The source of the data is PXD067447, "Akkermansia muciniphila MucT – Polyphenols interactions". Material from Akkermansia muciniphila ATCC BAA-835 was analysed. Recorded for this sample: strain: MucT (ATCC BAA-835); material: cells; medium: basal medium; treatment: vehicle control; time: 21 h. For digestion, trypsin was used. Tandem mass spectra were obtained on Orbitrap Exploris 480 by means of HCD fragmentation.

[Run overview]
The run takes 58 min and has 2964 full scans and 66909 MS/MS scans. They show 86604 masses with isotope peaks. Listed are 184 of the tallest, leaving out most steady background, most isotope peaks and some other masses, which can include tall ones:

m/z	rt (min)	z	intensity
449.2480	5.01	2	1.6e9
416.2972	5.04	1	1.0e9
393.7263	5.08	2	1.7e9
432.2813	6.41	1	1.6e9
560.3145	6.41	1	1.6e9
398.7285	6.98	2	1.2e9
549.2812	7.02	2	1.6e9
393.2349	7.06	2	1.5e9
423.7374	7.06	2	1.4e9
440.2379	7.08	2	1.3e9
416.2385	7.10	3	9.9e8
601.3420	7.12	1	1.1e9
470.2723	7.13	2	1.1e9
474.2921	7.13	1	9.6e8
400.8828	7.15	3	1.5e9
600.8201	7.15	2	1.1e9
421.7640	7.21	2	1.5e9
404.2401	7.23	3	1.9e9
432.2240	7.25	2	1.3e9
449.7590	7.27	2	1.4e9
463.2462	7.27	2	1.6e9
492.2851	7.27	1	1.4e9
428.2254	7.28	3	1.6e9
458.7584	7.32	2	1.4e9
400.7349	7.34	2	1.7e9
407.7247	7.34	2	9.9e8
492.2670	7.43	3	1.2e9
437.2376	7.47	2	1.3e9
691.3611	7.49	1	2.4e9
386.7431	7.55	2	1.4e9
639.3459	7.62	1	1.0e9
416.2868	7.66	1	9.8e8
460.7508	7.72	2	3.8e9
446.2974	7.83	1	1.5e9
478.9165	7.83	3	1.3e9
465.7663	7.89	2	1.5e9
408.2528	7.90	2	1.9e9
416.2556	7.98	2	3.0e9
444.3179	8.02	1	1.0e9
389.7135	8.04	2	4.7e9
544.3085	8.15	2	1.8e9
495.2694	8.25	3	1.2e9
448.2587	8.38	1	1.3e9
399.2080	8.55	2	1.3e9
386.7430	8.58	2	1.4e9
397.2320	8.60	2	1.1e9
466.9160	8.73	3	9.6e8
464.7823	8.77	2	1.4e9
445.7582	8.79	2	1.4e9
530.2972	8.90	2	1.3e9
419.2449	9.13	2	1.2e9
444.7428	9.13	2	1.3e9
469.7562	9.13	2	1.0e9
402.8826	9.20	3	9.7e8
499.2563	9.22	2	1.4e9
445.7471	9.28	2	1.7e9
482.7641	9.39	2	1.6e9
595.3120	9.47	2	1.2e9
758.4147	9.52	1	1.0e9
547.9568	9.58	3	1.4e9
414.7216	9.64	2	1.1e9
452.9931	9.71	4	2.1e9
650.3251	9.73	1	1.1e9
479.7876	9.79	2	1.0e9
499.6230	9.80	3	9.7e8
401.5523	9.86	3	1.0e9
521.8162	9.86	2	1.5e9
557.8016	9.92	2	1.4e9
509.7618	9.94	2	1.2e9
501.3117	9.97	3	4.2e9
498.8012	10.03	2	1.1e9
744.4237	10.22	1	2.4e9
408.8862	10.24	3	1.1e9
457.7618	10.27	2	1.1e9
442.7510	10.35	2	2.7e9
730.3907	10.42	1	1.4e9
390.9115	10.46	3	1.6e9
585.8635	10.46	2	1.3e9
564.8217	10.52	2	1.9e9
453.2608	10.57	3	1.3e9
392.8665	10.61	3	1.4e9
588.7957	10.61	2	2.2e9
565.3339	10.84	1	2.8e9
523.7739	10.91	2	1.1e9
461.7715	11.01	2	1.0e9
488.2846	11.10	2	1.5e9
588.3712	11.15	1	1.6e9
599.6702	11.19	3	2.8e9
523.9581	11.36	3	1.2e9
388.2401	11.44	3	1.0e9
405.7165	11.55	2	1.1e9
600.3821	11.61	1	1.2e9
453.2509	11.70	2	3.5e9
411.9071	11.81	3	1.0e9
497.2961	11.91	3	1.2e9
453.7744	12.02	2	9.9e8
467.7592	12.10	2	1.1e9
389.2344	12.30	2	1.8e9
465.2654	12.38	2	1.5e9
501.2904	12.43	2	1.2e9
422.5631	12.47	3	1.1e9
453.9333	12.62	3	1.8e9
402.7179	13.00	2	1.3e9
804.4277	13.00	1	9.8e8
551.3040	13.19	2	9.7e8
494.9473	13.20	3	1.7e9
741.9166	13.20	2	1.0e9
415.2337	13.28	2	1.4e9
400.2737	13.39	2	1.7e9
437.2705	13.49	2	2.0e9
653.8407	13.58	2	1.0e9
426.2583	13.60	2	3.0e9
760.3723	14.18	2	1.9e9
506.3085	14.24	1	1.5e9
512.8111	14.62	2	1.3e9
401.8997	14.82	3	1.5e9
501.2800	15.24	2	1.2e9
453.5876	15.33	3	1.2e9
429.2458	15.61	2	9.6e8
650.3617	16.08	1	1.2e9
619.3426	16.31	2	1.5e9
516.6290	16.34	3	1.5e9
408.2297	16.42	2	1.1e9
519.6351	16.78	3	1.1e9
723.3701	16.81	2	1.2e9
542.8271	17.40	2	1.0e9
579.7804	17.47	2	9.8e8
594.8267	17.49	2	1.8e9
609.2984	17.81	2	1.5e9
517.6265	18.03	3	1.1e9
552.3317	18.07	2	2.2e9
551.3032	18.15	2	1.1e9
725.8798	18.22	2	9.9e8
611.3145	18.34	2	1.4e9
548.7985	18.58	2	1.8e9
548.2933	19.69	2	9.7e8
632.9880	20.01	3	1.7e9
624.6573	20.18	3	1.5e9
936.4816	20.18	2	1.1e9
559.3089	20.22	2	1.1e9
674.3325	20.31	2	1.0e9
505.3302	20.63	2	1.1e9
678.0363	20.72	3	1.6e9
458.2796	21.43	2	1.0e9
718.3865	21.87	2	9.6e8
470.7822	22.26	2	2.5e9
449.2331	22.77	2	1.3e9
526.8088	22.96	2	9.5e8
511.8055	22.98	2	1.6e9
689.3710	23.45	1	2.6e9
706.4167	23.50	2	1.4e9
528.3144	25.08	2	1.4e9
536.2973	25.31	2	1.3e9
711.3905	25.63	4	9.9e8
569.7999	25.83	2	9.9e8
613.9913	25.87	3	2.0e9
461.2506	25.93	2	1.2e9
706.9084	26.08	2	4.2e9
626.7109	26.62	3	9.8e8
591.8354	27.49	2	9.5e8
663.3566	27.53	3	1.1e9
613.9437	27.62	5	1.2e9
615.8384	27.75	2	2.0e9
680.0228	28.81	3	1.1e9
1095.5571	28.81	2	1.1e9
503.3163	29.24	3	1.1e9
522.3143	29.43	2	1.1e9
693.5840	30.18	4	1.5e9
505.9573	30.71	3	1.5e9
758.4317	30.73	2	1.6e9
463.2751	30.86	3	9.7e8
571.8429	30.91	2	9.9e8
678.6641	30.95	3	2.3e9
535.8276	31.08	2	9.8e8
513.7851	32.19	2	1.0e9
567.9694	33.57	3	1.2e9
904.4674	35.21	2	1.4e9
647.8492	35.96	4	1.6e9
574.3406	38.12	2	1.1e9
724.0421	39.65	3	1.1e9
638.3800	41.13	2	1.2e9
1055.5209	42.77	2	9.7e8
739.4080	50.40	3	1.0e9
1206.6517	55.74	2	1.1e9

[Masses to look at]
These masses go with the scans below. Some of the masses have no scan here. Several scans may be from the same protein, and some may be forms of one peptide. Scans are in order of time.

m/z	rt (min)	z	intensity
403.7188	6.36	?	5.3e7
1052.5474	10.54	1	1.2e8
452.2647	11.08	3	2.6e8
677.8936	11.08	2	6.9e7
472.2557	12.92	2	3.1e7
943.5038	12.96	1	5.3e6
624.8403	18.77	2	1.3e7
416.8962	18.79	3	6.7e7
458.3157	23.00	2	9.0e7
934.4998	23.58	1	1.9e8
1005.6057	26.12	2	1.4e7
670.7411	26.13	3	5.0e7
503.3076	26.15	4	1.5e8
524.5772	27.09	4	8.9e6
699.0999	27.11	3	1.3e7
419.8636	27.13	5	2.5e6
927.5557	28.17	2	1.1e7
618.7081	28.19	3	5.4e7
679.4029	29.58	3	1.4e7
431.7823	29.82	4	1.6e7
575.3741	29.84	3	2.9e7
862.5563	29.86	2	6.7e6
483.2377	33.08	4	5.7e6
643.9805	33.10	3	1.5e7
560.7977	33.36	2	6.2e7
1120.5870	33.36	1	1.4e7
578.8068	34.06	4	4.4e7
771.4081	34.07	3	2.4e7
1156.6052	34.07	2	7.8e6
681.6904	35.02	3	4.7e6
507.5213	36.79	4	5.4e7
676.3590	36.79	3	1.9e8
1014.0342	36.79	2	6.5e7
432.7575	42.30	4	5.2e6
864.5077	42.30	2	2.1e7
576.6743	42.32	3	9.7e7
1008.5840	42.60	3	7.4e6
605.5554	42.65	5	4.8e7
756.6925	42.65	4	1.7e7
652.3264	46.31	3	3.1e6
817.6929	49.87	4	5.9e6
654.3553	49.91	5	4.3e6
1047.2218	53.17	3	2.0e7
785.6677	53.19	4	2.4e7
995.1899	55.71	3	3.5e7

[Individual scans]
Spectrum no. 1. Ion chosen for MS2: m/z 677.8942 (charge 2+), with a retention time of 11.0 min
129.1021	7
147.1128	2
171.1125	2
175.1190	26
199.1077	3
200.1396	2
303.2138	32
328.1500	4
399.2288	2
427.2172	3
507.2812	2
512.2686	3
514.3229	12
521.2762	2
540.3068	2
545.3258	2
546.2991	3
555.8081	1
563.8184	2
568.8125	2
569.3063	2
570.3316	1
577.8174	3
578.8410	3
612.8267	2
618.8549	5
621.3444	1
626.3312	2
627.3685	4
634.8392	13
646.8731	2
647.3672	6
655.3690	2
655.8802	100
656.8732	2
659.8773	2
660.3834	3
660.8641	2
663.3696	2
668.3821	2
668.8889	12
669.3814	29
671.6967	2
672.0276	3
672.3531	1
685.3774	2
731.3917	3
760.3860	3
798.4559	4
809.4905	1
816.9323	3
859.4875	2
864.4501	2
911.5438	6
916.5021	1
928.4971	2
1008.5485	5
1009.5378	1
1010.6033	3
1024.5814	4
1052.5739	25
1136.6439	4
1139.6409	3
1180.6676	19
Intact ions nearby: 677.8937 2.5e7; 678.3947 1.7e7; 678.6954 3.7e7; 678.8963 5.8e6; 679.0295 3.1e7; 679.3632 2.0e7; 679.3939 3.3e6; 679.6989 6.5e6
Assignments: {"175.12": "y1 +R", "303.21": "y2 +K", "546.30": "y4 +NE", "514.32": "y8++", "578.84": "y9++ +E", "627.37": "y10++ +P", "199.11": "b2 +TP", "328.15": "b3 +E", "427.22": "b4 +V", "540.31": "b5 +I", "809.49": "b7 +IR", "1052.57": "b9 +NE", "1180.67": "b10 +K", "685.38": "y5-NH3", "798.46": "y6-NH3", "911.54": "y7-NH3", "1010.60": "y8-NH3", "570.33": "y9-NH3++", "618.85": "y10-NH3++", "171.11": "a2", "1024.58": "a9", "668.89": "p-H2O++", "669.38": "p-NH3++"}
Likeliest peptide: TPEVIIRNEKR [0.99]

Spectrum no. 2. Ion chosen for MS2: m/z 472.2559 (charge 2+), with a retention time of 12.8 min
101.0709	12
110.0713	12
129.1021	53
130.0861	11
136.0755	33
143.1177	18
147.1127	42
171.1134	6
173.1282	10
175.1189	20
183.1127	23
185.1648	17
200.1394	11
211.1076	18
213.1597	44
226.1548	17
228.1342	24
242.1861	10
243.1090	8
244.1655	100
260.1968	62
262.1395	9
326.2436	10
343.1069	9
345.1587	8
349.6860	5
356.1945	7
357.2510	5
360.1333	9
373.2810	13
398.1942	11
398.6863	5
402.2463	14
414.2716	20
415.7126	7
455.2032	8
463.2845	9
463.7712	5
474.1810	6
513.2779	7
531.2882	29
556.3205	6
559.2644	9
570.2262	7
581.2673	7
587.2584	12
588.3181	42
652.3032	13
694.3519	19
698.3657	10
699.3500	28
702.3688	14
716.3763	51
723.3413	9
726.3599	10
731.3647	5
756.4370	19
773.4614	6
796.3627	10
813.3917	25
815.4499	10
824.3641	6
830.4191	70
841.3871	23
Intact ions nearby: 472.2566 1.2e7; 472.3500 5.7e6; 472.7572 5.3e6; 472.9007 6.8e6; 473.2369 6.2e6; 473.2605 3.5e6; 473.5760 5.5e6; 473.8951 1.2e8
Assignments: {"147.11": "y1 +K", "244.17": "y2 +P", "357.25": "y3 +L", "414.27": "y4 +G", "588.32": "y5 +C[+71.0371]", "716.38": "y6 +Q", "830.42": "y7 +N", "415.71": "y7++", "228.13": "b2 +LN", "356.19": "b3 +Q", "587.26": "b5 +C[+71.0371]G", "129.10": "y1-H2O", "130.09": "y1-NH3", "226.15": "y2-H2O", "699.35": "y6-NH3", "813.39": "y7-NH3", "211.11": "b2-NH3", "200.14": "a2", "559.26": "a5", "143.12": "GL-CO internal", "171.11": "GL internal", "243.11": "NQ internal", "345.16": "C[+71.0371]GL internal", "360.13": "QC[+71.0371]G internal", "101.07": "immonium Q"}
Likeliest peptide: LNQC[+71.0371]GLPK [0.90]

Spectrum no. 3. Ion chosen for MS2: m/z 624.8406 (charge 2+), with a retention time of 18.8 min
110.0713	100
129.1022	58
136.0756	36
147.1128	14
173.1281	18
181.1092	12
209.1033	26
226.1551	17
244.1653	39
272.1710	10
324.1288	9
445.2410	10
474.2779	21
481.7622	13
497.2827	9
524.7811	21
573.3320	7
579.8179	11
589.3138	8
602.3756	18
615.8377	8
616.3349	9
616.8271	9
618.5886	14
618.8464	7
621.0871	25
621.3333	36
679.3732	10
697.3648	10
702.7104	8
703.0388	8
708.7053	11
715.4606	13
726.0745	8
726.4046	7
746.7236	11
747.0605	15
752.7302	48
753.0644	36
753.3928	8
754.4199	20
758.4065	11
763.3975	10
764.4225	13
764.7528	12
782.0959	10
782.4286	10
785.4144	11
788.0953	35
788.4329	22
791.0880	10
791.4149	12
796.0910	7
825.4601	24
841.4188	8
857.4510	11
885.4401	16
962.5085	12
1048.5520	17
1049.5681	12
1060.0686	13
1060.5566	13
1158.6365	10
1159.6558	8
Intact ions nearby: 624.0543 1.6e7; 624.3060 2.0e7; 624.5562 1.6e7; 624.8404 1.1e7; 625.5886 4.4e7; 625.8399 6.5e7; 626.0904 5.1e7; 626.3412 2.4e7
Assignments: {"474.28": "y5", "602.38": "y6 +K", "715.46": "y7 +L", "1048.55": "y10 +SDM", "524.78": "y10++", "173.13": "a2", "615.84": "p-H2O++", "616.33": "p-NH3++"}
Likeliest peptide: SLSDMLKGKGGR [0.90]

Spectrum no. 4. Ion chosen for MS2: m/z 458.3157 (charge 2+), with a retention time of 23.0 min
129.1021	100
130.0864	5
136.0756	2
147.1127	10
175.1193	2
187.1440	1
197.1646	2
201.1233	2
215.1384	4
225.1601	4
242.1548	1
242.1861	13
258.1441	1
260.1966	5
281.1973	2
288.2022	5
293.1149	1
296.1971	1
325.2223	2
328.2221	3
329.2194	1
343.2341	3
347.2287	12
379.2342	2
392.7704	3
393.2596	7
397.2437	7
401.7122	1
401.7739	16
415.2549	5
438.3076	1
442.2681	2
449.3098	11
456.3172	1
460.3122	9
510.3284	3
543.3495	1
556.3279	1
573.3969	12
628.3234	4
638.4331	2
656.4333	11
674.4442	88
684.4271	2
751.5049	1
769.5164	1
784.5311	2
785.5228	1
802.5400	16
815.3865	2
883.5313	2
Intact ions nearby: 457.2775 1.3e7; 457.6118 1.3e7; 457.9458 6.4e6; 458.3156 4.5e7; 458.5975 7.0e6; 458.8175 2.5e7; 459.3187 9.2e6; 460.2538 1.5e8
Assignments: {"147.11": "y1 +K", "260.20": "y2 +L", "347.23": "y3 +S", "460.31": "y4 +L", "573.40": "y5 +L", "674.44": "y6 +T", "802.54": "y7 +K", "401.77": "y7++", "242.19": "b2 +LK", "343.23": "b3 +T", "456.32": "b4 +L", "656.43": "b6 +LS", "769.52": "b7 +L", "129.10": "y1-H2O", "130.09": "y1-NH3", "329.22": "y3-H2O", "784.53": "y7-H2O", "392.77": "y7-H2O++", "393.26": "y7-NH3++", "225.16": "b2-NH3", "325.22": "b3-H2O", "438.31": "b4-H2O", "751.50": "b7-H2O", "449.31": "p-H2O++", "187.14": "TL-CO internal", "201.12": "LS internal", "215.14": "TL internal", "328.22": "TLL internal", "415.25": "TLLS internal"}
Likeliest peptide: LKTLLSLK [0.99]

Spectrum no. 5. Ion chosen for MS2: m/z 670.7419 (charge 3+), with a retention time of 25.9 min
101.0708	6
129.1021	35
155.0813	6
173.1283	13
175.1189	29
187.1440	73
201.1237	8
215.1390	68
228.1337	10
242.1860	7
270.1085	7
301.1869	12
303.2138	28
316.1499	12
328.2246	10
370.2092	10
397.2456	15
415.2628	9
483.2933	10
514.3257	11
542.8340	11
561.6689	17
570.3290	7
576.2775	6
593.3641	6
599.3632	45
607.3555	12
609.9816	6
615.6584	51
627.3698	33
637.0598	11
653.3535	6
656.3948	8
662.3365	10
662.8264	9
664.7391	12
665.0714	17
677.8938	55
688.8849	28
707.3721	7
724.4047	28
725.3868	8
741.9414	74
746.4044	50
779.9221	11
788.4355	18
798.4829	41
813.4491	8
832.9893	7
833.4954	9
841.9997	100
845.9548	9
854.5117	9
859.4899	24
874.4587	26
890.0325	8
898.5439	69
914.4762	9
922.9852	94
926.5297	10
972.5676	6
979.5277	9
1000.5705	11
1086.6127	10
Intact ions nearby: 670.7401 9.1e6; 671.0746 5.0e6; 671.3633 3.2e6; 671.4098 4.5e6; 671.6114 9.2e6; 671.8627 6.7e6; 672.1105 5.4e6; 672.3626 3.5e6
Against scan 1, this peptide measures about 655.43 Da heavier. The peaks in common include scan 1's y1, y2, y8++ and y10++.
Assignments: {"175.12": "y1 +R", "303.21": "y2 +K", "514.33": "y8++", "627.37": "y10++ +PE", "677.89": "y11++ +T", "741.94": "y12++ +K", "798.48": "y13++ +L", "842.00": "y14++ +S", "561.67": "y14+++", "898.54": "y15++ +L", "599.36": "y15+++", "637.06": "y16+++ +L", "215.14": "b2 +TL", "328.22": "b3 +L", "854.51": "b15++", "570.33": "y9-NH3++", "832.99": "y14-H2O++", "890.03": "y15-NH3++", "397.25": "b4-H2O", "187.14": "a2", "664.74": "p-H2O+++", "665.07": "p-NH3+++", "173.13": "LS-CO internal", "201.12": "LS internal", "242.19": "LK internal", "833.50": "y14-H2O++ isotope"}
Likeliest peptide: TLLSLKTPEVIIRNEKR [0.99]

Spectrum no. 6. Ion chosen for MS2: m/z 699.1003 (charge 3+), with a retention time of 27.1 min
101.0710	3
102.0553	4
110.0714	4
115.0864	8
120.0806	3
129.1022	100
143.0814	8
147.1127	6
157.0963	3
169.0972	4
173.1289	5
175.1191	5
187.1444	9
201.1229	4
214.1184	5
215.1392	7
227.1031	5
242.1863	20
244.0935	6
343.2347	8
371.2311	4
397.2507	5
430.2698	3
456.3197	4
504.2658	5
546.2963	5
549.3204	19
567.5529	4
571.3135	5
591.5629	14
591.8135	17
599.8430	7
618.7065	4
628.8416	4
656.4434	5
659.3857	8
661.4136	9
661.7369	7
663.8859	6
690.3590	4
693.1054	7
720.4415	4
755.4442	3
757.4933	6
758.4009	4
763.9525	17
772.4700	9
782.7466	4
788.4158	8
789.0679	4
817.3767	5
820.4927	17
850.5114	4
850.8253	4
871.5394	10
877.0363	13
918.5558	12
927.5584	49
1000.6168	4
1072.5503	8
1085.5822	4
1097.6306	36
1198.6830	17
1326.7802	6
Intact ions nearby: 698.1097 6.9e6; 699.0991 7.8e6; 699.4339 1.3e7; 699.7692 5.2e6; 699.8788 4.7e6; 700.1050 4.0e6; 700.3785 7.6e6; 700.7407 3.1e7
Compared with scan 4, the neutral mass is about 1179.66 Da heavier. Shared peaks include that scan's b2, b3, b4, b6 and y1.
Assignments: {"147.11": "y1 +K", "546.30": "y4 +RNE", "659.39": "y5 +I", "772.47": "y6 +I", "871.54": "y7 +V", "1097.63": "y9 +PE", "549.32": "y9++", "1198.68": "y10 +T", "599.84": "y10++", "1326.78": "y11 +K", "663.89": "y11++", "720.44": "y12++ +L", "763.95": "y13++ +S", "820.49": "y14++ +L", "877.04": "y15++ +L", "927.56": "y16++ +T", "618.71": "y16+++", "242.19": "b2 +LK", "343.23": "b3 +T", "456.32": "b4 +L", "656.44": "b6 +LS", "129.10": "y1-H2O", "755.44": "y6-NH3", "918.56": "y16-H2O++", "693.11": "p-H2O+++", "173.13": "LS-CO internal", "187.14": "TL-CO internal", "201.12": "LS internal", "215.14": "TL internal", "227.10": "PE internal", "244.09": "NE internal", "430.27": "SLKT internal", "102.06": "immonium E"}
Likeliest peptide: LKTLLSLKTPEVIIRNEK [0.99]

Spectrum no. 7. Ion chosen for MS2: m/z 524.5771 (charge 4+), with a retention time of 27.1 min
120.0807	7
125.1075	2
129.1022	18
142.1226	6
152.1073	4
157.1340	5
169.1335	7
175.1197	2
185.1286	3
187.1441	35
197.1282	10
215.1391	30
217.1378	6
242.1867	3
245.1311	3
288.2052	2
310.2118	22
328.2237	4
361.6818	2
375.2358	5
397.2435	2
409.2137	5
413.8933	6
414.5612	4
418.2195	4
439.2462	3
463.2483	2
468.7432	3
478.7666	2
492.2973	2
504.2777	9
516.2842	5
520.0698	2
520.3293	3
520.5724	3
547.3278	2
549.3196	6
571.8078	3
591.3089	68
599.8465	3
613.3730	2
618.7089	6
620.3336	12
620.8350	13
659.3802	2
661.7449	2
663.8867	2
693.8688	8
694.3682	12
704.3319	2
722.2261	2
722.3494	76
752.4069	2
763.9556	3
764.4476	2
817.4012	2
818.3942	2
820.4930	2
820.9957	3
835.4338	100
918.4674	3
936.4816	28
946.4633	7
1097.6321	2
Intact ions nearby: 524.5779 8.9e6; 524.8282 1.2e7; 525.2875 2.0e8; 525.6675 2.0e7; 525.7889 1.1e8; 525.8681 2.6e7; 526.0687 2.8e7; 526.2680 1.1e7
The same neutral mass as scan 6, in a different charge state and at about the same time. Recurring here: scan 6's y5, y9, y9++, y10++, y11++, y13++, y14++ and y16+++.
Assignments: {"659.38": "y5", "1097.63": "y9", "549.32": "y9++", "599.85": "y10++ +T", "663.89": "y11++ +K", "763.96": "y13++ +SL", "820.49": "y14++ +L", "547.33": "y14+++", "618.71": "y16+++ +TL", "242.19": "b2 +LK", "129.10": "y1-H2O", "520.07": "p-H2O++++", "520.33": "p-NH3++++", "821.00": "y14++ isotope"}
Likeliest peptide: LKTLLSLKTPEVIIRNEK [0.90]
Looks chimeric with: LTLMSESLR (2+), giving y1 175.12, b2 215.14, y2 288.21, b3 328.22, y3 375.24, y4 504.28, y5 591.31, y6 722.35, y7 835.43, y8 936.48

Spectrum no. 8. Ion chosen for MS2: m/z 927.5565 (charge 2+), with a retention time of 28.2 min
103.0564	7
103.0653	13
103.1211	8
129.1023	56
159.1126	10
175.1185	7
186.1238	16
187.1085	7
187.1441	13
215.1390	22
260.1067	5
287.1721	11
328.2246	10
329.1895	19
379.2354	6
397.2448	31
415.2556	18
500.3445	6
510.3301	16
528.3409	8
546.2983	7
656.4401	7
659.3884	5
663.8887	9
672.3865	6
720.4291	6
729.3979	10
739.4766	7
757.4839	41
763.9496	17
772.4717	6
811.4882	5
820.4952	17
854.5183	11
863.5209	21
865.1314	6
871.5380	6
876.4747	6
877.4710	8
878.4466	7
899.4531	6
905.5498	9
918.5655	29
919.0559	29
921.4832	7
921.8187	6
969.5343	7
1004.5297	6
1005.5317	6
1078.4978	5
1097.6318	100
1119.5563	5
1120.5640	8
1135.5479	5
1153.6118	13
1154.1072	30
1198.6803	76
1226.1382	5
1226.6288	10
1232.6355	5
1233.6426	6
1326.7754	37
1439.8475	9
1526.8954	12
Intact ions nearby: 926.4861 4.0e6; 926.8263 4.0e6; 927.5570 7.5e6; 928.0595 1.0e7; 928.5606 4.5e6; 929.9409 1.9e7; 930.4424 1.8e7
Relative to scan 5, the neutral mass is about 156.11 Da lighter. Shared peaks include scan 5's b2 and b3. Shifted by that mass, divided by the ion's charge: that scan's y12++ to 663.89 (y11++ here), y13++ to 720.43 (y12++ here), y14++ to 763.95 (y13++ here), y15++ to 820.50 (y14++ here).
Assignments: {"546.30": "y4", "659.39": "y5 +I", "772.47": "y6 +I", "871.54": "y7 +V", "1097.63": "y9 +PE", "1198.68": "y10 +T", "1326.78": "y11 +K", "663.89": "y11++", "1439.85": "y12 +L", "720.43": "y12++", "1526.90": "y13 +S", "763.95": "y13++", "820.50": "y14++ +L", "215.14": "b2 +TL", "328.22": "b3 +L", "415.26": "b4 +S", "528.34": "b5 +L", "656.44": "b6 +K", "757.48": "b7 +T", "129.10": "y1-H2O", "811.49": "y14-H2O++", "397.24": "b4-H2O", "510.33": "b5-H2O", "739.48": "b7-H2O", "187.14": "a2", "500.34": "a5", "918.57": "p-H2O++", "919.06": "p-NH3++"}
Likeliest peptide: TLLSLKTPEVIIRNEK [0.99]
Looks chimeric with: SVTGKPIKFSGEGEKLDQFGPFVPGR (3+), giving y1 175.12, b2 187.11, y6 672.39, y8 876.47, y9 1004.53, y10 1119.56, y11 1232.64

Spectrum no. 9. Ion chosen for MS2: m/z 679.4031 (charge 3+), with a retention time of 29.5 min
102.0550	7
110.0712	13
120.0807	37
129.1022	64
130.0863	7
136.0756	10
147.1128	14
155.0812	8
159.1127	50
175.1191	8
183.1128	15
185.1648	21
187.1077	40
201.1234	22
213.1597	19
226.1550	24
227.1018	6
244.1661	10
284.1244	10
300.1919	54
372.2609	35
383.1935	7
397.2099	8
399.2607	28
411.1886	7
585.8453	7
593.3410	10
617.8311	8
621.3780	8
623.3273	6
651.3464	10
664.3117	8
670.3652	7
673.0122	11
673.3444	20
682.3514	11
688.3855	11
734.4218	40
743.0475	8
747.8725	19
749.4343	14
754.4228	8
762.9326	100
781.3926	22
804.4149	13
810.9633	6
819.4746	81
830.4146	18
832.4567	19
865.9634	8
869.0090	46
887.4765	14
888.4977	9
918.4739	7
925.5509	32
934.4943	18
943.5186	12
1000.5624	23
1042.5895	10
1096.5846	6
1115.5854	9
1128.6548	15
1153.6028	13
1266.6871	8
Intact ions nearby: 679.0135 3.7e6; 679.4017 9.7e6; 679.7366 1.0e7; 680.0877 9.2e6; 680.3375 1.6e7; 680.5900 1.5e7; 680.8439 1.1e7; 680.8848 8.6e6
Assignments: {"147.11": "y1 +K", "372.26": "y3 +PK", "887.48": "y8", "1000.56": "y9 +L", "1128.65": "y10 +K", "621.38": "y11++ +L", "734.42": "y13++ +PE", "762.93": "y14++ +G", "819.47": "y15++ +I", "869.01": "y16++ +V", "925.55": "y17++ +I", "187.11": "b2 +SV", "300.19": "b3 +I", "399.26": "b4 +V", "129.10": "y1-H2O", "130.09": "y1-NH3", "754.42": "y14-NH3++", "810.96": "y15-NH3++", "159.11": "a2", "155.08": "GP internal", "185.16": "VI-CO internal", "213.16": "VI internal", "226.16": "PK internal", "227.10": "PE internal", "284.12": "GPE internal", "397.21": "IGPE internal", "102.06": "immonium E"}
Likeliest peptide: SVIVIGPELKLNQCGLPKK [0.99]

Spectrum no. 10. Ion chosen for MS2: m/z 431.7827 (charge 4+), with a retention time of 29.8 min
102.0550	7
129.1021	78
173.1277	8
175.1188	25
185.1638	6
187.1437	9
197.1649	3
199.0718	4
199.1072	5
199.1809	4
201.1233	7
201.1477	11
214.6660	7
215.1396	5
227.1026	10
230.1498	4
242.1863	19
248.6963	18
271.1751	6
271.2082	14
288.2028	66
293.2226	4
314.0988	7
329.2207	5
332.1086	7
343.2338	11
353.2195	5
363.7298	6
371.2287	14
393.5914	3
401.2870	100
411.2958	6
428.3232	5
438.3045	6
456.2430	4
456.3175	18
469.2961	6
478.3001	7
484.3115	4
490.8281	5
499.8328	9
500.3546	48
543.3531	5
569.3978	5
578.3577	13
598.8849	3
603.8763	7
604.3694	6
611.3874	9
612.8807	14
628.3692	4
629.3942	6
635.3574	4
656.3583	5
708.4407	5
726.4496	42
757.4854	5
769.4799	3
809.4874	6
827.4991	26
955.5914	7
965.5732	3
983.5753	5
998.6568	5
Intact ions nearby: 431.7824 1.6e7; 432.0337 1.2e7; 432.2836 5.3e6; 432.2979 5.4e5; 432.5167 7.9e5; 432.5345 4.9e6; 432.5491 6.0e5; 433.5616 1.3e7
Against scan 6, this peptide measures about 371.18 Da lighter. Shared peaks include that scan's b2, b3 and b4. Moved by the same mass: scan 6's y4 to 175.12 (y1 here), y5 to 288.20 (y2 here), y6 to 401.29 (y3 here), y7 to 500.35 (y4 here), y9 to 726.45 (y6 here).
Assignments: {"175.12": "y1 +R", "288.20": "y2 +I", "401.29": "y3 +I", "201.15": "y3++", "500.35": "y4 +V", "629.39": "y5 +E", "726.45": "y6 +P", "363.73": "y6++", "827.50": "y7 +T", "955.59": "y8 +K", "478.30": "y8++", "578.36": "y10++ +SL", "242.19": "b2 +LK", "343.23": "b3 +T", "456.32": "b4 +L", "569.40": "b5 +L", "998.66": "b9", "499.83": "b9++", "612.88": "b11++ +PE", "271.18": "y2-NH3", "611.39": "y5-H2O", "708.44": "y6-H2O", "809.49": "y7-H2O", "469.30": "y8-H2O++", "438.30": "b4-H2O", "490.83": "b9-H2O++", "603.88": "b11-H2O++", "604.37": "b11-NH3++", "428.32": "a4", "173.13": "LS-CO internal", "187.14": "TL-CO internal", "199.11": "TP internal", "201.12": "LS internal", "215.14": "TL internal", "227.10": "PE internal", "230.15": "KT internal", "329.22": "SLK internal", "456.24": "KTPE internal", "102.06": "immonium E"}
Likeliest peptide: LKTLLSLKTPEVIIR [0.99]

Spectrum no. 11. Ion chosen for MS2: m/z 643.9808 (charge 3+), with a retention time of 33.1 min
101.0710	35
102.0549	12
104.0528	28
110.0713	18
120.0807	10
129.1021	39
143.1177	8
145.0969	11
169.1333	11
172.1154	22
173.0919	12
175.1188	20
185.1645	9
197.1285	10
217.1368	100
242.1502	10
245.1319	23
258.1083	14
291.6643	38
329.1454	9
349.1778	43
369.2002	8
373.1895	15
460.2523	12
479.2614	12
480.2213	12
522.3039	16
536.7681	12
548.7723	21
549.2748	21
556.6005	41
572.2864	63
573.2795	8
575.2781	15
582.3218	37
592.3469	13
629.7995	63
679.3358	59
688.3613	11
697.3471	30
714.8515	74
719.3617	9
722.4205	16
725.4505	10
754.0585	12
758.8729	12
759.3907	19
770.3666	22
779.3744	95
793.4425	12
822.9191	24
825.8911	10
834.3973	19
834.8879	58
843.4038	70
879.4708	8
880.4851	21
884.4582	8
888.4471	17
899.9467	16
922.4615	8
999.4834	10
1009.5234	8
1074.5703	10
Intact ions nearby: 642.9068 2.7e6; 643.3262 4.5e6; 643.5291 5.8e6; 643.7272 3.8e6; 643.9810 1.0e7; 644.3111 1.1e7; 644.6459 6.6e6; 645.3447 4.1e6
Assignments: {"175.12": "y1 +R", "369.20": "y3 +HG", "582.32": "y5 +GR", "291.66": "y5++", "697.35": "y6 +N[+0.9840]", "349.18": "y6++", "480.22": "y8++ +FD", "536.77": "y9++ +L", "572.29": "y10++ +A", "629.80": "y11++ +D", "679.34": "y12++ +V", "714.85": "y13++ +A", "779.37": "y14++ +E", "843.40": "y15++ +Q", "899.95": "y16++ +L", "245.13": "b2 +ML", "373.19": "b3 +Q", "770.37": "y14-H2O++", "834.40": "y15-H2O++", "834.89": "y15-NH3++", "217.14": "a2", "242.15": "LQ internal", "258.11": "QE internal", "329.15": "QEA internal", "101.07": "immonium Q", "102.05": "immonium E", "104.05": "immonium M", "110.07": "immonium H", "120.08": "immonium F"}
Likeliest peptide: MLQEAVDALFDN[+0.9840]GRHGR [0.99]

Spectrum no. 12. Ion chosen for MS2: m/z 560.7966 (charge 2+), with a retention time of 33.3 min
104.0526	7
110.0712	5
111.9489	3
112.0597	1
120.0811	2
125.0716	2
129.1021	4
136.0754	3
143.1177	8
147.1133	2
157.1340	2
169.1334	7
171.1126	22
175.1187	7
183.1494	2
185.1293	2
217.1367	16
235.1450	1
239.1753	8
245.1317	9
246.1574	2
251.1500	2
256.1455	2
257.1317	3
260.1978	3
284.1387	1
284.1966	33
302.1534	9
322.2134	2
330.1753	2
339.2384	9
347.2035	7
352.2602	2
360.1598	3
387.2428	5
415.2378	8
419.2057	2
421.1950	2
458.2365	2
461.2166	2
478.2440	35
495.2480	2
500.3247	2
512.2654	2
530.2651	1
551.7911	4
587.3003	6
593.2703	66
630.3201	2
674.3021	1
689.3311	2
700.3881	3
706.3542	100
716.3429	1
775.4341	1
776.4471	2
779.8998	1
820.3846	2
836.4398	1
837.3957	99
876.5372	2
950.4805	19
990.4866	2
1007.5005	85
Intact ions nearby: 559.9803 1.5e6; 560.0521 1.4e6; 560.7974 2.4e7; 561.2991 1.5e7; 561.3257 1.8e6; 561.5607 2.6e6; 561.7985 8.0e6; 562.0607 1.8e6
Assignments: {"175.12": "y1 +R", "246.16": "y2 +A", "347.20": "y3 +T", "478.24": "y4 +M", "593.27": "y5 +D", "706.35": "y6 +L", "837.40": "y7 +M", "419.21": "y7++", "950.48": "y8 +L", "1007.50": "y9 +G", "171.11": "b2 +IG", "284.20": "b3 +L", "415.24": "b4 +M", "330.18": "y3-NH3", "461.22": "y4-NH3", "689.33": "y6-NH3", "495.25": "y9-H2O++", "143.12": "a2", "387.24": "a4", "551.79": "p-H2O++", "217.14": "LM-CO internal", "245.13": "LM internal", "302.15": "GLM internal", "360.16": "MLD internal", "104.05": "immonium M"}
Likeliest peptide: IGLMLDMTAR [0.99]

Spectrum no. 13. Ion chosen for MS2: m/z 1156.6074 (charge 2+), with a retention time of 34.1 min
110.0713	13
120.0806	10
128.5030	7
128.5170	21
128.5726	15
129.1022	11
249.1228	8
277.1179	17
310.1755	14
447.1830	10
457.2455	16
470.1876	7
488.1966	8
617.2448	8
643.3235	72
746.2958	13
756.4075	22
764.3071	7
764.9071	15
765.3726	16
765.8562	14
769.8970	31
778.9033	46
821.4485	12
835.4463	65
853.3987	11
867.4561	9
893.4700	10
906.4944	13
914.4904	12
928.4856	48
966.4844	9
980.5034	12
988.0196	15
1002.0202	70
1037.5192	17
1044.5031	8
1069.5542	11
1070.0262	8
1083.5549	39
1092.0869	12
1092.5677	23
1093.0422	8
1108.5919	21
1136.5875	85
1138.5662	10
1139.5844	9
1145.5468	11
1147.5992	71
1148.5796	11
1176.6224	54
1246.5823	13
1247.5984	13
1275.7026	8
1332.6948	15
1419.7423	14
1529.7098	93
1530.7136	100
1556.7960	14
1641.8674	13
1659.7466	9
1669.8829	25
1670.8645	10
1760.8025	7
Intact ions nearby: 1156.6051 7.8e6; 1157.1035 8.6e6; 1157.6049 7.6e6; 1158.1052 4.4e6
Assignments: {"310.18": "y2 +YK", "457.25": "y3 +F", "643.32": "y4 +W", "756.41": "y5 +I", "893.47": "y6 +H", "980.50": "y7 +S", "1176.62": "y9 +PV", "1092.09": "y18++", "853.40": "b7", "966.48": "b8 +L", "1037.52": "b9 +A", "1136.59": "b10 +V", "1419.74": "b13 +PVS", "1556.80": "b14 +H", "778.90": "b14++", "1669.88": "b15 +I", "835.45": "b15++", "928.49": "b16++ +W", "1002.02": "b17++ +F", "1083.55": "b18++ +Y", "129.10": "y1-H2O", "769.90": "b14-H2O++", "1108.59": "a10", "1147.60": "p-H2O++", "110.07": "immonium H", "120.08": "immonium F"}
Likeliest peptide: ERMGHIELAVPVSHIWFYK [0.98]

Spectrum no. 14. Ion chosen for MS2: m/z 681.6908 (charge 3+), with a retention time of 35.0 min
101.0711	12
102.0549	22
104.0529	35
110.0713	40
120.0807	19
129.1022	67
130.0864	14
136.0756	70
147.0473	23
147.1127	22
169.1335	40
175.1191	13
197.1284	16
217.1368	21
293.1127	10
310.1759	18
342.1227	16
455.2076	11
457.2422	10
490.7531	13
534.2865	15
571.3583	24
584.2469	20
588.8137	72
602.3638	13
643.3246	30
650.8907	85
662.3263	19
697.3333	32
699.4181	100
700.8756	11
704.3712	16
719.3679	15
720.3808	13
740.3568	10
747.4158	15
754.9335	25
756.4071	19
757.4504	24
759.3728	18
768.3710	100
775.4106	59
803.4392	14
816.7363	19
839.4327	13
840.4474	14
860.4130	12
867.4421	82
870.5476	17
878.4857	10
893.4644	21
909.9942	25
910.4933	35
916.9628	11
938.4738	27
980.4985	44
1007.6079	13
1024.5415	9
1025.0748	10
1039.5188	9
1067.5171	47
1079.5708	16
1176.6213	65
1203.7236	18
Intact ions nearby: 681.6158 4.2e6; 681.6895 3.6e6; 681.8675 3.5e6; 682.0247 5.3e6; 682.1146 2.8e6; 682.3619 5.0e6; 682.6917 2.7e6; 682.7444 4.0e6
Against scan 13, the neutral mass is about 269.15 Da lighter. Shared peaks include scan 13's y2, y3, y4, y5, y6, y7 and y9. Shifted by that mass, divided by the ion's charge: scan 13's b7 to 584.25 (b5 here), b8 to 697.33 (b6 here), b9 to 768.37 (b7 here), b10 to 867.44 (b8 here), b15++ to 700.88 (b13++ here).
Assignments: {"147.11": "y1 +K", "310.18": "y2 +Y", "457.24": "y3 +F", "643.32": "y4 +W", "756.41": "y5 +I", "893.46": "y6 +H", "980.50": "y7 +S", "490.75": "y7++", "1079.57": "y8 +V", "1176.62": "y9 +P", "588.81": "y9++", "342.12": "b3 +M[+15.9949]GH", "455.21": "b4 +I", "584.25": "b5 +E", "697.33": "b6 +L", "768.37": "b7 +A", "867.44": "b8 +V", "700.88": "b13++", "129.10": "y1-H2O", "130.09": "y1-NH3", "704.37": "b7-CH4SO", "803.44": "b8-CH4SO", "169.13": "VP-CO internal", "197.13": "VP internal", "720.38": "PVSHIW internal", "102.05": "immonium E", "104.05": "immonium M", "110.07": "immonium H", "120.08": "immonium F", "136.08": "immonium Y"}
Likeliest peptide: M[+15.9949]GHIELAVPVSHIWFYK [0.98]
Looks chimeric with: YRVDGALYEMQPPPVHLSVPVISR (4+), giving y1 175.12, y5 571.36, b6 662.33, b7 775.41, b8 938.47, b9 1067.52, y11 1203.72

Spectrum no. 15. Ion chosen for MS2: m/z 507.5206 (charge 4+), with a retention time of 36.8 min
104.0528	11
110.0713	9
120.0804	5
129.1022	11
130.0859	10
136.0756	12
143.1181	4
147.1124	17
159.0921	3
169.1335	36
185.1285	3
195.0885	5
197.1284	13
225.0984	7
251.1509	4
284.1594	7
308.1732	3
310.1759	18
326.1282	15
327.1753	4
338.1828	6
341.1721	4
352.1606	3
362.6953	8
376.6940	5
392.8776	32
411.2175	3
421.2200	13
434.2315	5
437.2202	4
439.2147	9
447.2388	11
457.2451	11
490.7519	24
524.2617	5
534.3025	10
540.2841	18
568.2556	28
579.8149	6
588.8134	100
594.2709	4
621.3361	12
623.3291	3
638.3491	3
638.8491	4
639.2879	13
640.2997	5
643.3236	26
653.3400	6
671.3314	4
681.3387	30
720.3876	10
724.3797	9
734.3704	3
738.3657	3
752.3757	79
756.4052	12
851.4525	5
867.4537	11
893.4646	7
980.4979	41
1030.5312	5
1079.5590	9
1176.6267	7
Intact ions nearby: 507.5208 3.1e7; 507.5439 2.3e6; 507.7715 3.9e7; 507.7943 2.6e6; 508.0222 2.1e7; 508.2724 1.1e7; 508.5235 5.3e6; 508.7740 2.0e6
Relative to scan 14, this peptide measures about 16.00 Da lighter. Recurring here: that scan's y4, y5, y6, y7, y7++, y8, y9 and y9++. Shifted by that mass: scan 14's b3 to 326.13, b4 to 439.21, b5 to 568.26, b6 to 681.34, b7 to 752.38.
Assignments: {"147.11": "y1 +K", "310.18": "y2 +Y", "457.25": "y3 +F", "643.32": "y4 +W", "756.41": "y5 +I", "893.46": "y6 +H", "447.24": "y6++", "980.50": "y7 +S", "490.75": "y7++", "1079.56": "y8 +V", "540.28": "y8++", "1176.63": "y9 +P", "588.81": "y9++", "392.88": "y9+++", "638.35": "y10++ +V", "326.13": "b3 +MGH", "439.21": "b4 +I", "568.26": "b5 +E", "681.34": "b6 +L", "341.17": "b6++", "752.38": "b7 +A", "376.69": "b7++", "851.45": "b8 +V", "129.10": "y1-H2O", "130.09": "y1-NH3", "579.81": "y9-H2O++", "734.37": "b7-H2O", "411.22": "a4", "653.34": "a6", "724.38": "a7", "169.13": "VP-CO internal", "185.13": "LA internal", "195.09": "GH internal", "197.13": "VP internal", "225.10": "SH internal", "251.15": "HI internal", "284.16": "PVS internal", "308.17": "GHI internal", "338.18": "SHI internal", "421.22": "PVSH internal", "524.26": "SHIW internal", "534.30": "PVSHI internal", "720.39": "PVSHIW internal", "104.05": "immonium M", "110.07": "immonium H", "120.08": "immonium F", "136.08": "immonium Y", "159.09": "immonium W", "638.85": "y10++ isotope"}
Likeliest peptide: MGHIELAVPVSHIWFYK [0.99]

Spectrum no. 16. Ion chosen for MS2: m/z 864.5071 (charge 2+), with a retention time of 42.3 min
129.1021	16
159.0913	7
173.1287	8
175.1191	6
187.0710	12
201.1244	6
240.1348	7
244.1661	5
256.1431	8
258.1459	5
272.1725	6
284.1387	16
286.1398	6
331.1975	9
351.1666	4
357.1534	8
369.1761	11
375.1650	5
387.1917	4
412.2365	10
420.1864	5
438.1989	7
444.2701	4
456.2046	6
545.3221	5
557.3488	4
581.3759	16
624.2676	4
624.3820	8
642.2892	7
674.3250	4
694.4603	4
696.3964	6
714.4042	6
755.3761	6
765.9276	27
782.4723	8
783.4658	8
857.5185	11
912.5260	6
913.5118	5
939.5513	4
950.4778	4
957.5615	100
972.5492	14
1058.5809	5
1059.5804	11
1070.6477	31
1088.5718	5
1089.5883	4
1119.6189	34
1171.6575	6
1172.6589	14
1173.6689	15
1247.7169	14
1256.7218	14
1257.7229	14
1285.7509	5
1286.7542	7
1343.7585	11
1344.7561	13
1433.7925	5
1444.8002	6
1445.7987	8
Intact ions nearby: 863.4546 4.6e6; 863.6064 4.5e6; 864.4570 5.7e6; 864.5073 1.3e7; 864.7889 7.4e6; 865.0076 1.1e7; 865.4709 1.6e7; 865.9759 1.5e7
Assignments: {"175.12": "y1 +R", "782.47": "y6", "1058.58": "y8 +FE", "1171.66": "y9 +L", "444.27": "b4", "557.35": "b5 +I", "1172.66": "b10-H2O", "1285.75": "b11-H2O", "1173.67": "b10-H2O isotope", "1286.75": "b11-H2O isotope"}
Likeliest peptide: KMALILFEPFIIHR [0.90]

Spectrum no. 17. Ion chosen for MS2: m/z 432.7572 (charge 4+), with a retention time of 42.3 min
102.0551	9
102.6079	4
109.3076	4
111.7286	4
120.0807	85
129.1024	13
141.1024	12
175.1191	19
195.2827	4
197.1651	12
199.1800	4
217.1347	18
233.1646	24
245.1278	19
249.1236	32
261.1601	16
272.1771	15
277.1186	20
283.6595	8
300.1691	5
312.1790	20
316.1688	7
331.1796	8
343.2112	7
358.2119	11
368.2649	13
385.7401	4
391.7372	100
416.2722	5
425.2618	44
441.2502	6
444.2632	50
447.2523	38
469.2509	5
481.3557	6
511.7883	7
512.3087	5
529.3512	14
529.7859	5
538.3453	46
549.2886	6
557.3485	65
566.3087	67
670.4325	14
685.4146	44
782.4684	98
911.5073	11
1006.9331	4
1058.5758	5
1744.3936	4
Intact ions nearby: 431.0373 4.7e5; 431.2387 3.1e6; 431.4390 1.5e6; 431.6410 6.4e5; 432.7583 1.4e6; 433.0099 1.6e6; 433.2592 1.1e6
The same neutral mass as scan 16, at another charge and at about the same time. The peaks in common include that scan's b4, b5, y1, y6 and y8.
Assignments: {"175.12": "y1 +R", "312.18": "y2 +H", "425.26": "y3 +I", "538.35": "y4 +I", "685.41": "y5 +F", "343.21": "y5++", "782.47": "y6 +P", "391.74": "y6++", "911.51": "y7 +E", "1058.58": "y8 +F", "331.18": "b3 +KMA", "444.26": "b4 +L", "557.35": "b5 +I", "670.43": "b6 +L", "261.16": "y4-NH3++", "447.25": "y7-H2O++", "416.27": "a4", "529.35": "a5", "217.13": "PF-CO internal", "245.13": "PF internal", "249.12": "FE-CO internal", "277.12": "FE internal", "316.17": "MAL internal", "358.21": "PFI internal", "102.06": "immonium E", "120.08": "immonium F"}
Likeliest peptide: KMALILFEPFIIHR [0.99]

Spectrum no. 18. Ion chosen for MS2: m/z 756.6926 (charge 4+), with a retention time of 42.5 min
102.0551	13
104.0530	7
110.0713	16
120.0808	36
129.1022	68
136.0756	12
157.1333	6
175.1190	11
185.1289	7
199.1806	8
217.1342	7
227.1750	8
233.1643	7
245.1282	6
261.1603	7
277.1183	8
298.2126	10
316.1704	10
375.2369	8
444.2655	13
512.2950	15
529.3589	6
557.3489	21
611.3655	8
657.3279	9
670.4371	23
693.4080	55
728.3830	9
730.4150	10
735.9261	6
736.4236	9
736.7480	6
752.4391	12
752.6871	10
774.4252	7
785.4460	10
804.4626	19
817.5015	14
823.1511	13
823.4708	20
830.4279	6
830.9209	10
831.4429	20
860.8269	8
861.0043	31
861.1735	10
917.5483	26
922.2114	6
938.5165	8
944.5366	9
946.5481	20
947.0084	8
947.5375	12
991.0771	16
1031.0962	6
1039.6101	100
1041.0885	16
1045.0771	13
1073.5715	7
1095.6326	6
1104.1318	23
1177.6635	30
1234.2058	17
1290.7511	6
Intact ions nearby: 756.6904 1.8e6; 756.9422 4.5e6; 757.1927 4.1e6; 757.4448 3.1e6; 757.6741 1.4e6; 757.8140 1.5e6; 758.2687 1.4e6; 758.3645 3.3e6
Compared with scan 17, this peptide measures about 1295.74 Da heavier. Shared peaks include that scan's b4, b5, b6 and y1. Shifted by that mass, divided by the ion's charge: scan 17's y5++ to 991.08 (y16++ here), y6++ to 1039.61 (y17++ here).
Assignments: {"175.12": "y1 +R", "375.24": "y3 +TV", "512.30": "y4 +H", "611.37": "y5 +V", "774.43": "y6 +Y", "831.44": "y7 +G", "944.54": "y8 +L", "1073.57": "y9 +E", "735.93": "y12++ +RLK", "804.46": "y13++ +H", "861.00": "y14++ +I", "917.55": "y15++ +I", "991.08": "y16++ +F", "1039.61": "y17++ +P", "693.41": "y17+++", "1104.13": "y18++ +E", "736.42": "y18+++", "1177.66": "y19++ +F", "785.45": "y19+++", "1234.21": "y20++ +L", "1290.75": "y21++ +I", "860.83": "y21+++", "922.21": "y23+++ +AL", "444.27": "b4", "557.35": "b5 +I", "670.44": "b6 +L", "817.50": "b7 +F", "946.55": "b8 +E", "1031.10": "y17-NH3++", "529.36": "a5", "752.44": "p-NH3++++", "157.13": "AL-CO internal", "185.13": "AL internal", "199.18": "LI-CO internal", "217.13": "PF-CO internal", "227.18": "LI internal", "233.16": "LF-CO internal", "245.13": "PF internal", "261.16": "LF internal", "277.12": "FE internal", "298.21": "ALI internal", "316.17": "MAL internal", "102.06": "immonium E", "104.05": "immonium M", "110.07": "immonium H", "120.08": "immonium F", "136.08": "immonium Y", "752.69": "p-NH3++++ isotope"}
Likeliest peptide: KMALILFEPFIIHRLKELGYVHTVR [0.99]

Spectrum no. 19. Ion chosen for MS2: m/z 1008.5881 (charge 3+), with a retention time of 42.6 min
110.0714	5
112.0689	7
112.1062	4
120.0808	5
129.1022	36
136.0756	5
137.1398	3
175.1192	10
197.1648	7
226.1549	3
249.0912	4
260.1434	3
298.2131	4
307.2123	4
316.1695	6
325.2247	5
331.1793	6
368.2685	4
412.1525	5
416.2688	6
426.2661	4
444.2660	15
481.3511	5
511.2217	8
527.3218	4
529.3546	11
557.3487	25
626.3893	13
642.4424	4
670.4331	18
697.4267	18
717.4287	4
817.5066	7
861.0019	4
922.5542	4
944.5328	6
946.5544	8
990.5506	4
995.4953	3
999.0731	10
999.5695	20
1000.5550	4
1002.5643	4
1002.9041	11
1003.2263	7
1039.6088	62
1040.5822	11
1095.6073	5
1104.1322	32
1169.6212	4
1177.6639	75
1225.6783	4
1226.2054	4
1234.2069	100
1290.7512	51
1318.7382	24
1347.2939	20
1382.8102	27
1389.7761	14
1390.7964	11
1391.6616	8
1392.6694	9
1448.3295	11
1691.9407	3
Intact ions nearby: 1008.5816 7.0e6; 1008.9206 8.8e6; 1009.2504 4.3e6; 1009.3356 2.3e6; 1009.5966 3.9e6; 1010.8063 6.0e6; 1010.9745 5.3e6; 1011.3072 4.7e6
Same neutral mass as scan 18, at another charge and at about the same time. Shared peaks include scan 18's y1, y8, y14++, y17++, y18++, y19++, y20++ and y21++.
Assignments: {"175.12": "y1 +R", "944.53": "y8", "861.00": "y14++", "1039.61": "y17++ +PFI", "1104.13": "y18++ +E", "1177.66": "y19++ +F", "1234.21": "y20++ +L", "1290.75": "y21++ +I", "1347.29": "y22++ +L", "1382.81": "y23++ +A", "1448.33": "y24++ +M", "260.14": "b2 +KM", "331.18": "b3 +A", "444.27": "b4 +L", "557.35": "b5 +I", "670.43": "b6 +L", "817.51": "b7 +F", "946.55": "b8 +E", "1095.61": "y18-NH3++", "1225.68": "y20-NH3++", "416.27": "a4", "529.35": "a5", "642.44": "a6", "1002.90": "p-NH3+++", "298.21": "ALI internal", "316.17": "MAL internal", "110.07": "immonium H", "120.08": "immonium F", "136.08": "immonium Y"}
Likeliest peptide: KMALILFEPFIIHRLKELGYVHTVR [0.90]

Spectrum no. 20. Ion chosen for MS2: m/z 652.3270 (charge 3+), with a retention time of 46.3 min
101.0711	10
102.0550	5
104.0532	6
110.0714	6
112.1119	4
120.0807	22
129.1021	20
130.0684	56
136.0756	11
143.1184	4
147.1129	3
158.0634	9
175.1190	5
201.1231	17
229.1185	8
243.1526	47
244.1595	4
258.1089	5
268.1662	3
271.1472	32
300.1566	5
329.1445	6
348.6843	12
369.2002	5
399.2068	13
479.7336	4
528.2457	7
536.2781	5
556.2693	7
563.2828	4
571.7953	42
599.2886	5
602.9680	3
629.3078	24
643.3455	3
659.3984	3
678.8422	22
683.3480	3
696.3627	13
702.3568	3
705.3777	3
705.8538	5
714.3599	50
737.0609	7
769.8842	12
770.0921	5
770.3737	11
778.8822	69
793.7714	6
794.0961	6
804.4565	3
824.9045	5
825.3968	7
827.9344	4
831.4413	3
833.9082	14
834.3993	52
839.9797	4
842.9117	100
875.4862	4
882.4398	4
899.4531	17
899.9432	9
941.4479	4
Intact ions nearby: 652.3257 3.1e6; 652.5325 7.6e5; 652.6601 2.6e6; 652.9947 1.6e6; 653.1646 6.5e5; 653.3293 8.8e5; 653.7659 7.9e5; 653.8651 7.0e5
Assignments: {"175.12": "y1 +R", "369.20": "y3 +HG", "696.36": "y6 +NGR", "348.68": "y6++", "479.73": "y8++ +FD", "536.28": "y9++ +L", "571.80": "y10++ +A", "629.31": "y11++ +D", "678.84": "y12++ +V", "714.36": "y13++ +A", "778.88": "y14++ +E", "842.91": "y15++ +Q", "899.45": "y16++ +L", "158.06": "b1 +[+26.0157]-M", "271.15": "b2 +L", "399.21": "b3 +Q", "528.25": "b4 +E", "599.29": "b5 +A", "563.28": "y10-NH3++", "705.85": "y13-NH3++", "769.88": "y14-H2O++", "770.37": "y14-NH3++", "833.91": "y15-H2O++", "834.40": "y15-NH3++", "130.07": "a1", "243.15": "a2", "258.11": "QE internal", "300.16": "EAV internal", "329.14": "QEA internal", "101.07": "immonium Q", "102.06": "immonium E", "104.05": "immonium M", "110.07": "immonium H", "120.08": "immonium F"}
Likeliest peptide: [+26.0157]-MLQEAVDALFDNGRHGR [0.90]

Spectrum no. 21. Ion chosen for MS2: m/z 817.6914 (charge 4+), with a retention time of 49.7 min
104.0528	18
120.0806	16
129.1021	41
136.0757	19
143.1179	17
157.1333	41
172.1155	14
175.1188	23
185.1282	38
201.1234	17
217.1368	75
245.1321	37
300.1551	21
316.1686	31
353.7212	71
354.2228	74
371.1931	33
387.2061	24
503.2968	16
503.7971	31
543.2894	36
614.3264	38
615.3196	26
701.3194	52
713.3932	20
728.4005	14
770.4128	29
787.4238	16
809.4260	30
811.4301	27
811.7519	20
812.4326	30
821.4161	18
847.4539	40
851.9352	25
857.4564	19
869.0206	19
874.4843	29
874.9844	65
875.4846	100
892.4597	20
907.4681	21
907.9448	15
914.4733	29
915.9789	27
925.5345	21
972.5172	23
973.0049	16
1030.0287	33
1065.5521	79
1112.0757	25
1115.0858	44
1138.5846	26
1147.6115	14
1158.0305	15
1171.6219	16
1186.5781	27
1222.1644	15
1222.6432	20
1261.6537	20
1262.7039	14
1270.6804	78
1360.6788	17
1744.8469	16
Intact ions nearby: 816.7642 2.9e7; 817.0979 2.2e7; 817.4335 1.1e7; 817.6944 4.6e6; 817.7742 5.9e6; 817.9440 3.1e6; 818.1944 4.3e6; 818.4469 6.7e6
Assignments: {"787.42": "y13++", "851.94": "y14++ +E", "915.98": "y15++ +Q", "972.52": "y16++ +L", "1030.03": "y17++ +D", "1065.55": "y18++ +A", "1115.09": "y19++ +V", "1171.62": "y20++ +L", "1222.16": "y21++ +T", "1270.68": "y22++ +P", "847.45": "y22+++", "245.13": "b2 +ML", "316.17": "b3 +A", "387.21": "b4 +A", "615.32": "b6 +ID", "728.40": "b7 +L", "129.10": "y1-H2O", "907.47": "y15-NH3++", "1261.65": "y22-H2O++", "217.14": "a2", "300.16": "AID internal", "371.19": "LQE internal", "104.05": "immonium M"}
Likeliest peptide: MLAAIDLPTLVADLQEQLDNTNSKQNKRK [0.99]

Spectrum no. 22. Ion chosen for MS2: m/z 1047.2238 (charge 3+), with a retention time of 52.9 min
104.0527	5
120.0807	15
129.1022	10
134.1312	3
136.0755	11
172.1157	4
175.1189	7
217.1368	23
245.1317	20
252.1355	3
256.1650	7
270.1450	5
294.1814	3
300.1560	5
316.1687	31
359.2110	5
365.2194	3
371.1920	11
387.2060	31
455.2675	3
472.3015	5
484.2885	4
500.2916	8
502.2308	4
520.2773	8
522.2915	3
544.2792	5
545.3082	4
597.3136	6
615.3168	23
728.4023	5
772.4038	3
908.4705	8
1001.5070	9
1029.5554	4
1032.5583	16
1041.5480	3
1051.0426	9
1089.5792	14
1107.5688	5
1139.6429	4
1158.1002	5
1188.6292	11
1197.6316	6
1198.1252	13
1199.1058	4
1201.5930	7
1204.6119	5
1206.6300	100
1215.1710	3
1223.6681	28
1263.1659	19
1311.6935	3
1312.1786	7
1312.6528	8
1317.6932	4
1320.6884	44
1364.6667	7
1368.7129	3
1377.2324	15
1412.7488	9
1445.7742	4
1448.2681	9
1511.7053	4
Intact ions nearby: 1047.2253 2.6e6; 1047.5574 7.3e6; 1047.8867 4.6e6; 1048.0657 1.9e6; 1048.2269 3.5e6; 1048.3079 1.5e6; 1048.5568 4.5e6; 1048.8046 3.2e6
Relative to scan 21, the neutral mass is about 128.09 Da lighter. Recurring here: that scan's b2, b3, b4, b6 and b7. Shifted by that mass, divided by the ion's charge: that scan's y16++ to 908.47 (y15++ here), y18++ to 1001.51 (y17++ here), y19++ to 1051.04 (y18++ here), y20++ to 1107.57 (y19++ here), y21++ to 1158.10 (y20++ here).
Assignments: {"175.12": "y1 +R", "545.31": "y4 +QNK", "1089.58": "y9", "1204.61": "y10 +D", "1317.69": "y11 +L", "908.47": "y15++", "1001.51": "y17++ +AD", "1051.04": "y18++ +V", "1107.57": "y19++ +L", "1158.10": "y20++ +T", "1206.63": "y21++ +P", "1263.17": "y22++ +L", "1320.69": "y23++ +D", "1377.23": "y24++ +I", "1412.75": "y25++ +A", "1448.27": "y26++ +A", "245.13": "b2 +ML", "316.17": "b3 +A", "387.21": "b4 +A", "500.29": "b5 +I", "615.32": "b6 +D", "728.40": "b7 +L", "1197.63": "y21-H2O++", "1198.13": "y21-NH3++", "1311.69": "y23-H2O++", "1312.18": "y23-NH3++", "1368.71": "y24-NH3++", "597.31": "b6-H2O", "217.14": "a2", "359.21": "a4", "1041.55": "p-NH3+++", "256.17": "LAA internal", "300.16": "AID internal", "371.19": "LQE internal", "104.05": "immonium M"}
Likeliest peptide: MLAAIDLPTLVADLQEQLDNTNSKQNKR [0.99]

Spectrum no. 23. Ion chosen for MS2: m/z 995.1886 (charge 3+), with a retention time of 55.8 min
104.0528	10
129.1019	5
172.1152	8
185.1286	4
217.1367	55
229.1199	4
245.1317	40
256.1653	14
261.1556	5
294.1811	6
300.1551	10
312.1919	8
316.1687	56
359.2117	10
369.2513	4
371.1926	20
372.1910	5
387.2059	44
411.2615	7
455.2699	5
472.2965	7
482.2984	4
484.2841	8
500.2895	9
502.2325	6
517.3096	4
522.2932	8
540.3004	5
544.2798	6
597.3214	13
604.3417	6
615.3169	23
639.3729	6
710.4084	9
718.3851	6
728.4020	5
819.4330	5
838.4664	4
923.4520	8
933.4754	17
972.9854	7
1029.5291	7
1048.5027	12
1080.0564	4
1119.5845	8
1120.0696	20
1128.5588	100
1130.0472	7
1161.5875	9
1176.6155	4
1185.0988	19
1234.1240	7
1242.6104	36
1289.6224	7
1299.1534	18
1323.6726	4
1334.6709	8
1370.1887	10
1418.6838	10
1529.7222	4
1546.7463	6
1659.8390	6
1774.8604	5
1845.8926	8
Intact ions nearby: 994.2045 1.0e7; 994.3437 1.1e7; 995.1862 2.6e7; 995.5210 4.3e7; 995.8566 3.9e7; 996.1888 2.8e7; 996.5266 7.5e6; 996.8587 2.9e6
Compared with scan 22, the neutral mass is about 156.11 Da lighter. The peaks in common include that scan's b2, b3, b4, b5, b6 and b7. Shifted by that mass, divided by the ion's charge: that scan's y9 to 933.48 (y8 here), y10 to 1048.50 (y9 here), y11 to 1161.59 (y10 here), y17++ to 923.45 (y16++ here), y18++ to 972.99 (y17++ here).
Assignments: {"261.16": "y2 +NK", "517.31": "y4 +KQ", "604.34": "y5 +S", "718.39": "y6 +N", "819.43": "y7 +T", "933.48": "y8 +N", "1048.50": "y9 +D", "1161.59": "y10 +L", "1418.68": "y12 +EQ", "1546.75": "y13 +Q", "1659.84": "y14 +L", "1774.86": "y15 +D", "1845.89": "y16 +A", "923.45": "y16++", "972.99": "y17++ +V", "1029.53": "y18++ +L", "1080.06": "y19++ +T", "245.13": "b2 +ML", "316.17": "b3 +A", "387.21": "b4 +A", "500.29": "b5 +I", "615.32": "b6 +D", "728.40": "b7 +L", "129.10": "y1-H2O", "372.19": "y3-NH3", "1529.72": "y13-NH3", "1120.07": "y20-NH3++", "1176.62": "y21-NH3++", "1234.12": "y22-NH3++", "217.14": "a2", "359.21": "a4", "472.30": "a5", "185.13": "LA internal", "229.12": "ID internal", "256.17": "LAA internal", "294.18": "LPT-H2O internal", "300.16": "AID internal", "312.19": "LPT internal", "369.25": "LAAI internal", "371.19": "LQE internal", "411.26": "PTLV internal", "482.30": "PTLVA internal", "597.32": "PTLVAD internal", "104.05": "immonium M"}
Likeliest peptide: MLAAIDLPTLVADLQEQLDNTNSKQNK [0.99]

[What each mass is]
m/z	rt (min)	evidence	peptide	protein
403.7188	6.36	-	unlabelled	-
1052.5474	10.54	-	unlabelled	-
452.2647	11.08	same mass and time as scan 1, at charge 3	TPEVIIRNEKR	rpoC
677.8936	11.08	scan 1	TPEVIIRNEKR	rpoC
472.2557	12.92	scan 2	LNQC[+71.0371]GLPK	rpoC
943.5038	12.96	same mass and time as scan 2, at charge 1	LNQC[+71.0371]GLPK	rpoC
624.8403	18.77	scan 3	SLSDMLKGKGGR	rpoC
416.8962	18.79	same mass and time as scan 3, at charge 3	SLSDMLKGKGGR	rpoC
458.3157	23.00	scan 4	LKTLLSLK	rpoC
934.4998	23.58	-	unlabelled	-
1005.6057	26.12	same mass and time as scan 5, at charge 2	TLLSLKTPEVIIRNEKR	rpoC
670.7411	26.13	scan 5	TLLSLKTPEVIIRNEKR	rpoC
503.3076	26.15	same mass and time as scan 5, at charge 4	TLLSLKTPEVIIRNEKR	rpoC
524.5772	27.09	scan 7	LKTLLSLKTPEVIIRNEK	rpoC
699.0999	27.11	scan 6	LKTLLSLKTPEVIIRNEK	rpoC
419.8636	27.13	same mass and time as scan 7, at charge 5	LKTLLSLKTPEVIIRNEK	rpoC
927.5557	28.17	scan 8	TLLSLKTPEVIIRNEK	rpoC
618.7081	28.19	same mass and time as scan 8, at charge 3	TLLSLKTPEVIIRNEK	rpoC
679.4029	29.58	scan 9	SVIVIGPELKLNQCGLPKK	rpoC
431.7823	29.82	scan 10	LKTLLSLKTPEVIIR	rpoC
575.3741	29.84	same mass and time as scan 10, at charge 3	LKTLLSLKTPEVIIR	rpoC
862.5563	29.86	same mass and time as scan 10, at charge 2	LKTLLSLKTPEVIIR	rpoC
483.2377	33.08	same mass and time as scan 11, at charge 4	MLQEAVDALFDN[+0.9840]GRHGR	rpoC
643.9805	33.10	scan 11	MLQEAVDALFDN[+0.9840]GRHGR	rpoC
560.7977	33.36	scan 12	IGLMLDMTAR	rpoC
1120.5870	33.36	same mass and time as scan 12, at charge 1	IGLMLDMTAR	rpoC
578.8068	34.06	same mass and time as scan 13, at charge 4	ERMGHIELAVPVSHIWFYK	rpoC
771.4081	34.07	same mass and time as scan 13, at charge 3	ERMGHIELAVPVSHIWFYK	rpoC
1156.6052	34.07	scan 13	ERMGHIELAVPVSHIWFYK	rpoC
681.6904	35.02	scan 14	M[+15.9949]GHIELAVPVSHIWFYK	rpoC
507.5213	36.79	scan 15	MGHIELAVPVSHIWFYK	rpoC
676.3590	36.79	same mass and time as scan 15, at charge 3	MGHIELAVPVSHIWFYK	rpoC
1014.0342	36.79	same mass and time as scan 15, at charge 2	MGHIELAVPVSHIWFYK	rpoC
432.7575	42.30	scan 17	KMALILFEPFIIHR	rpoC
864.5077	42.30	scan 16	KMALILFEPFIIHR	rpoC
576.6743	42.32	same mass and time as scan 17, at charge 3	KMALILFEPFIIHR	rpoC
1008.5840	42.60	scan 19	KMALILFEPFIIHRLKELGYVHTVR	rpoC
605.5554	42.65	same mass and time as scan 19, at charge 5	KMALILFEPFIIHRLKELGYVHTVR	rpoC
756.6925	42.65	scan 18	KMALILFEPFIIHRLKELGYVHTVR	rpoC
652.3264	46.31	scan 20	[+26.0157]-MLQEAVDALFDNGRHGR	rpoC
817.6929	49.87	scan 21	MLAAIDLPTLVADLQEQLDNTNSKQNKRK	rpoC
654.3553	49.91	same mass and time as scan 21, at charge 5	MLAAIDLPTLVADLQEQLDNTNSKQNKRK	rpoC
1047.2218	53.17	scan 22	MLAAIDLPTLVADLQEQLDNTNSKQNKR	rpoC
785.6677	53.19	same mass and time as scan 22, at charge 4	MLAAIDLPTLVADLQEQLDNTNSKQNKR	rpoC
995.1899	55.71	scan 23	MLAAIDLPTLVADLQEQLDNTNSKQNK	rpoC

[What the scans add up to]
- Scans 1, 2, 3, 4, 5, 6, 7, 8, 9, 10, 11, 12, 13, 14, 15, 16, 17, 18, 19, 20, 21, 22 and 23: 18 peptides of DNA-directed RNA polymerase subunit beta' (rpoC, B2UQY1). These scans cover residues 103-121, 127-136, 192-220, 283-318, 330-341 and 357-399 of its 1398 residues.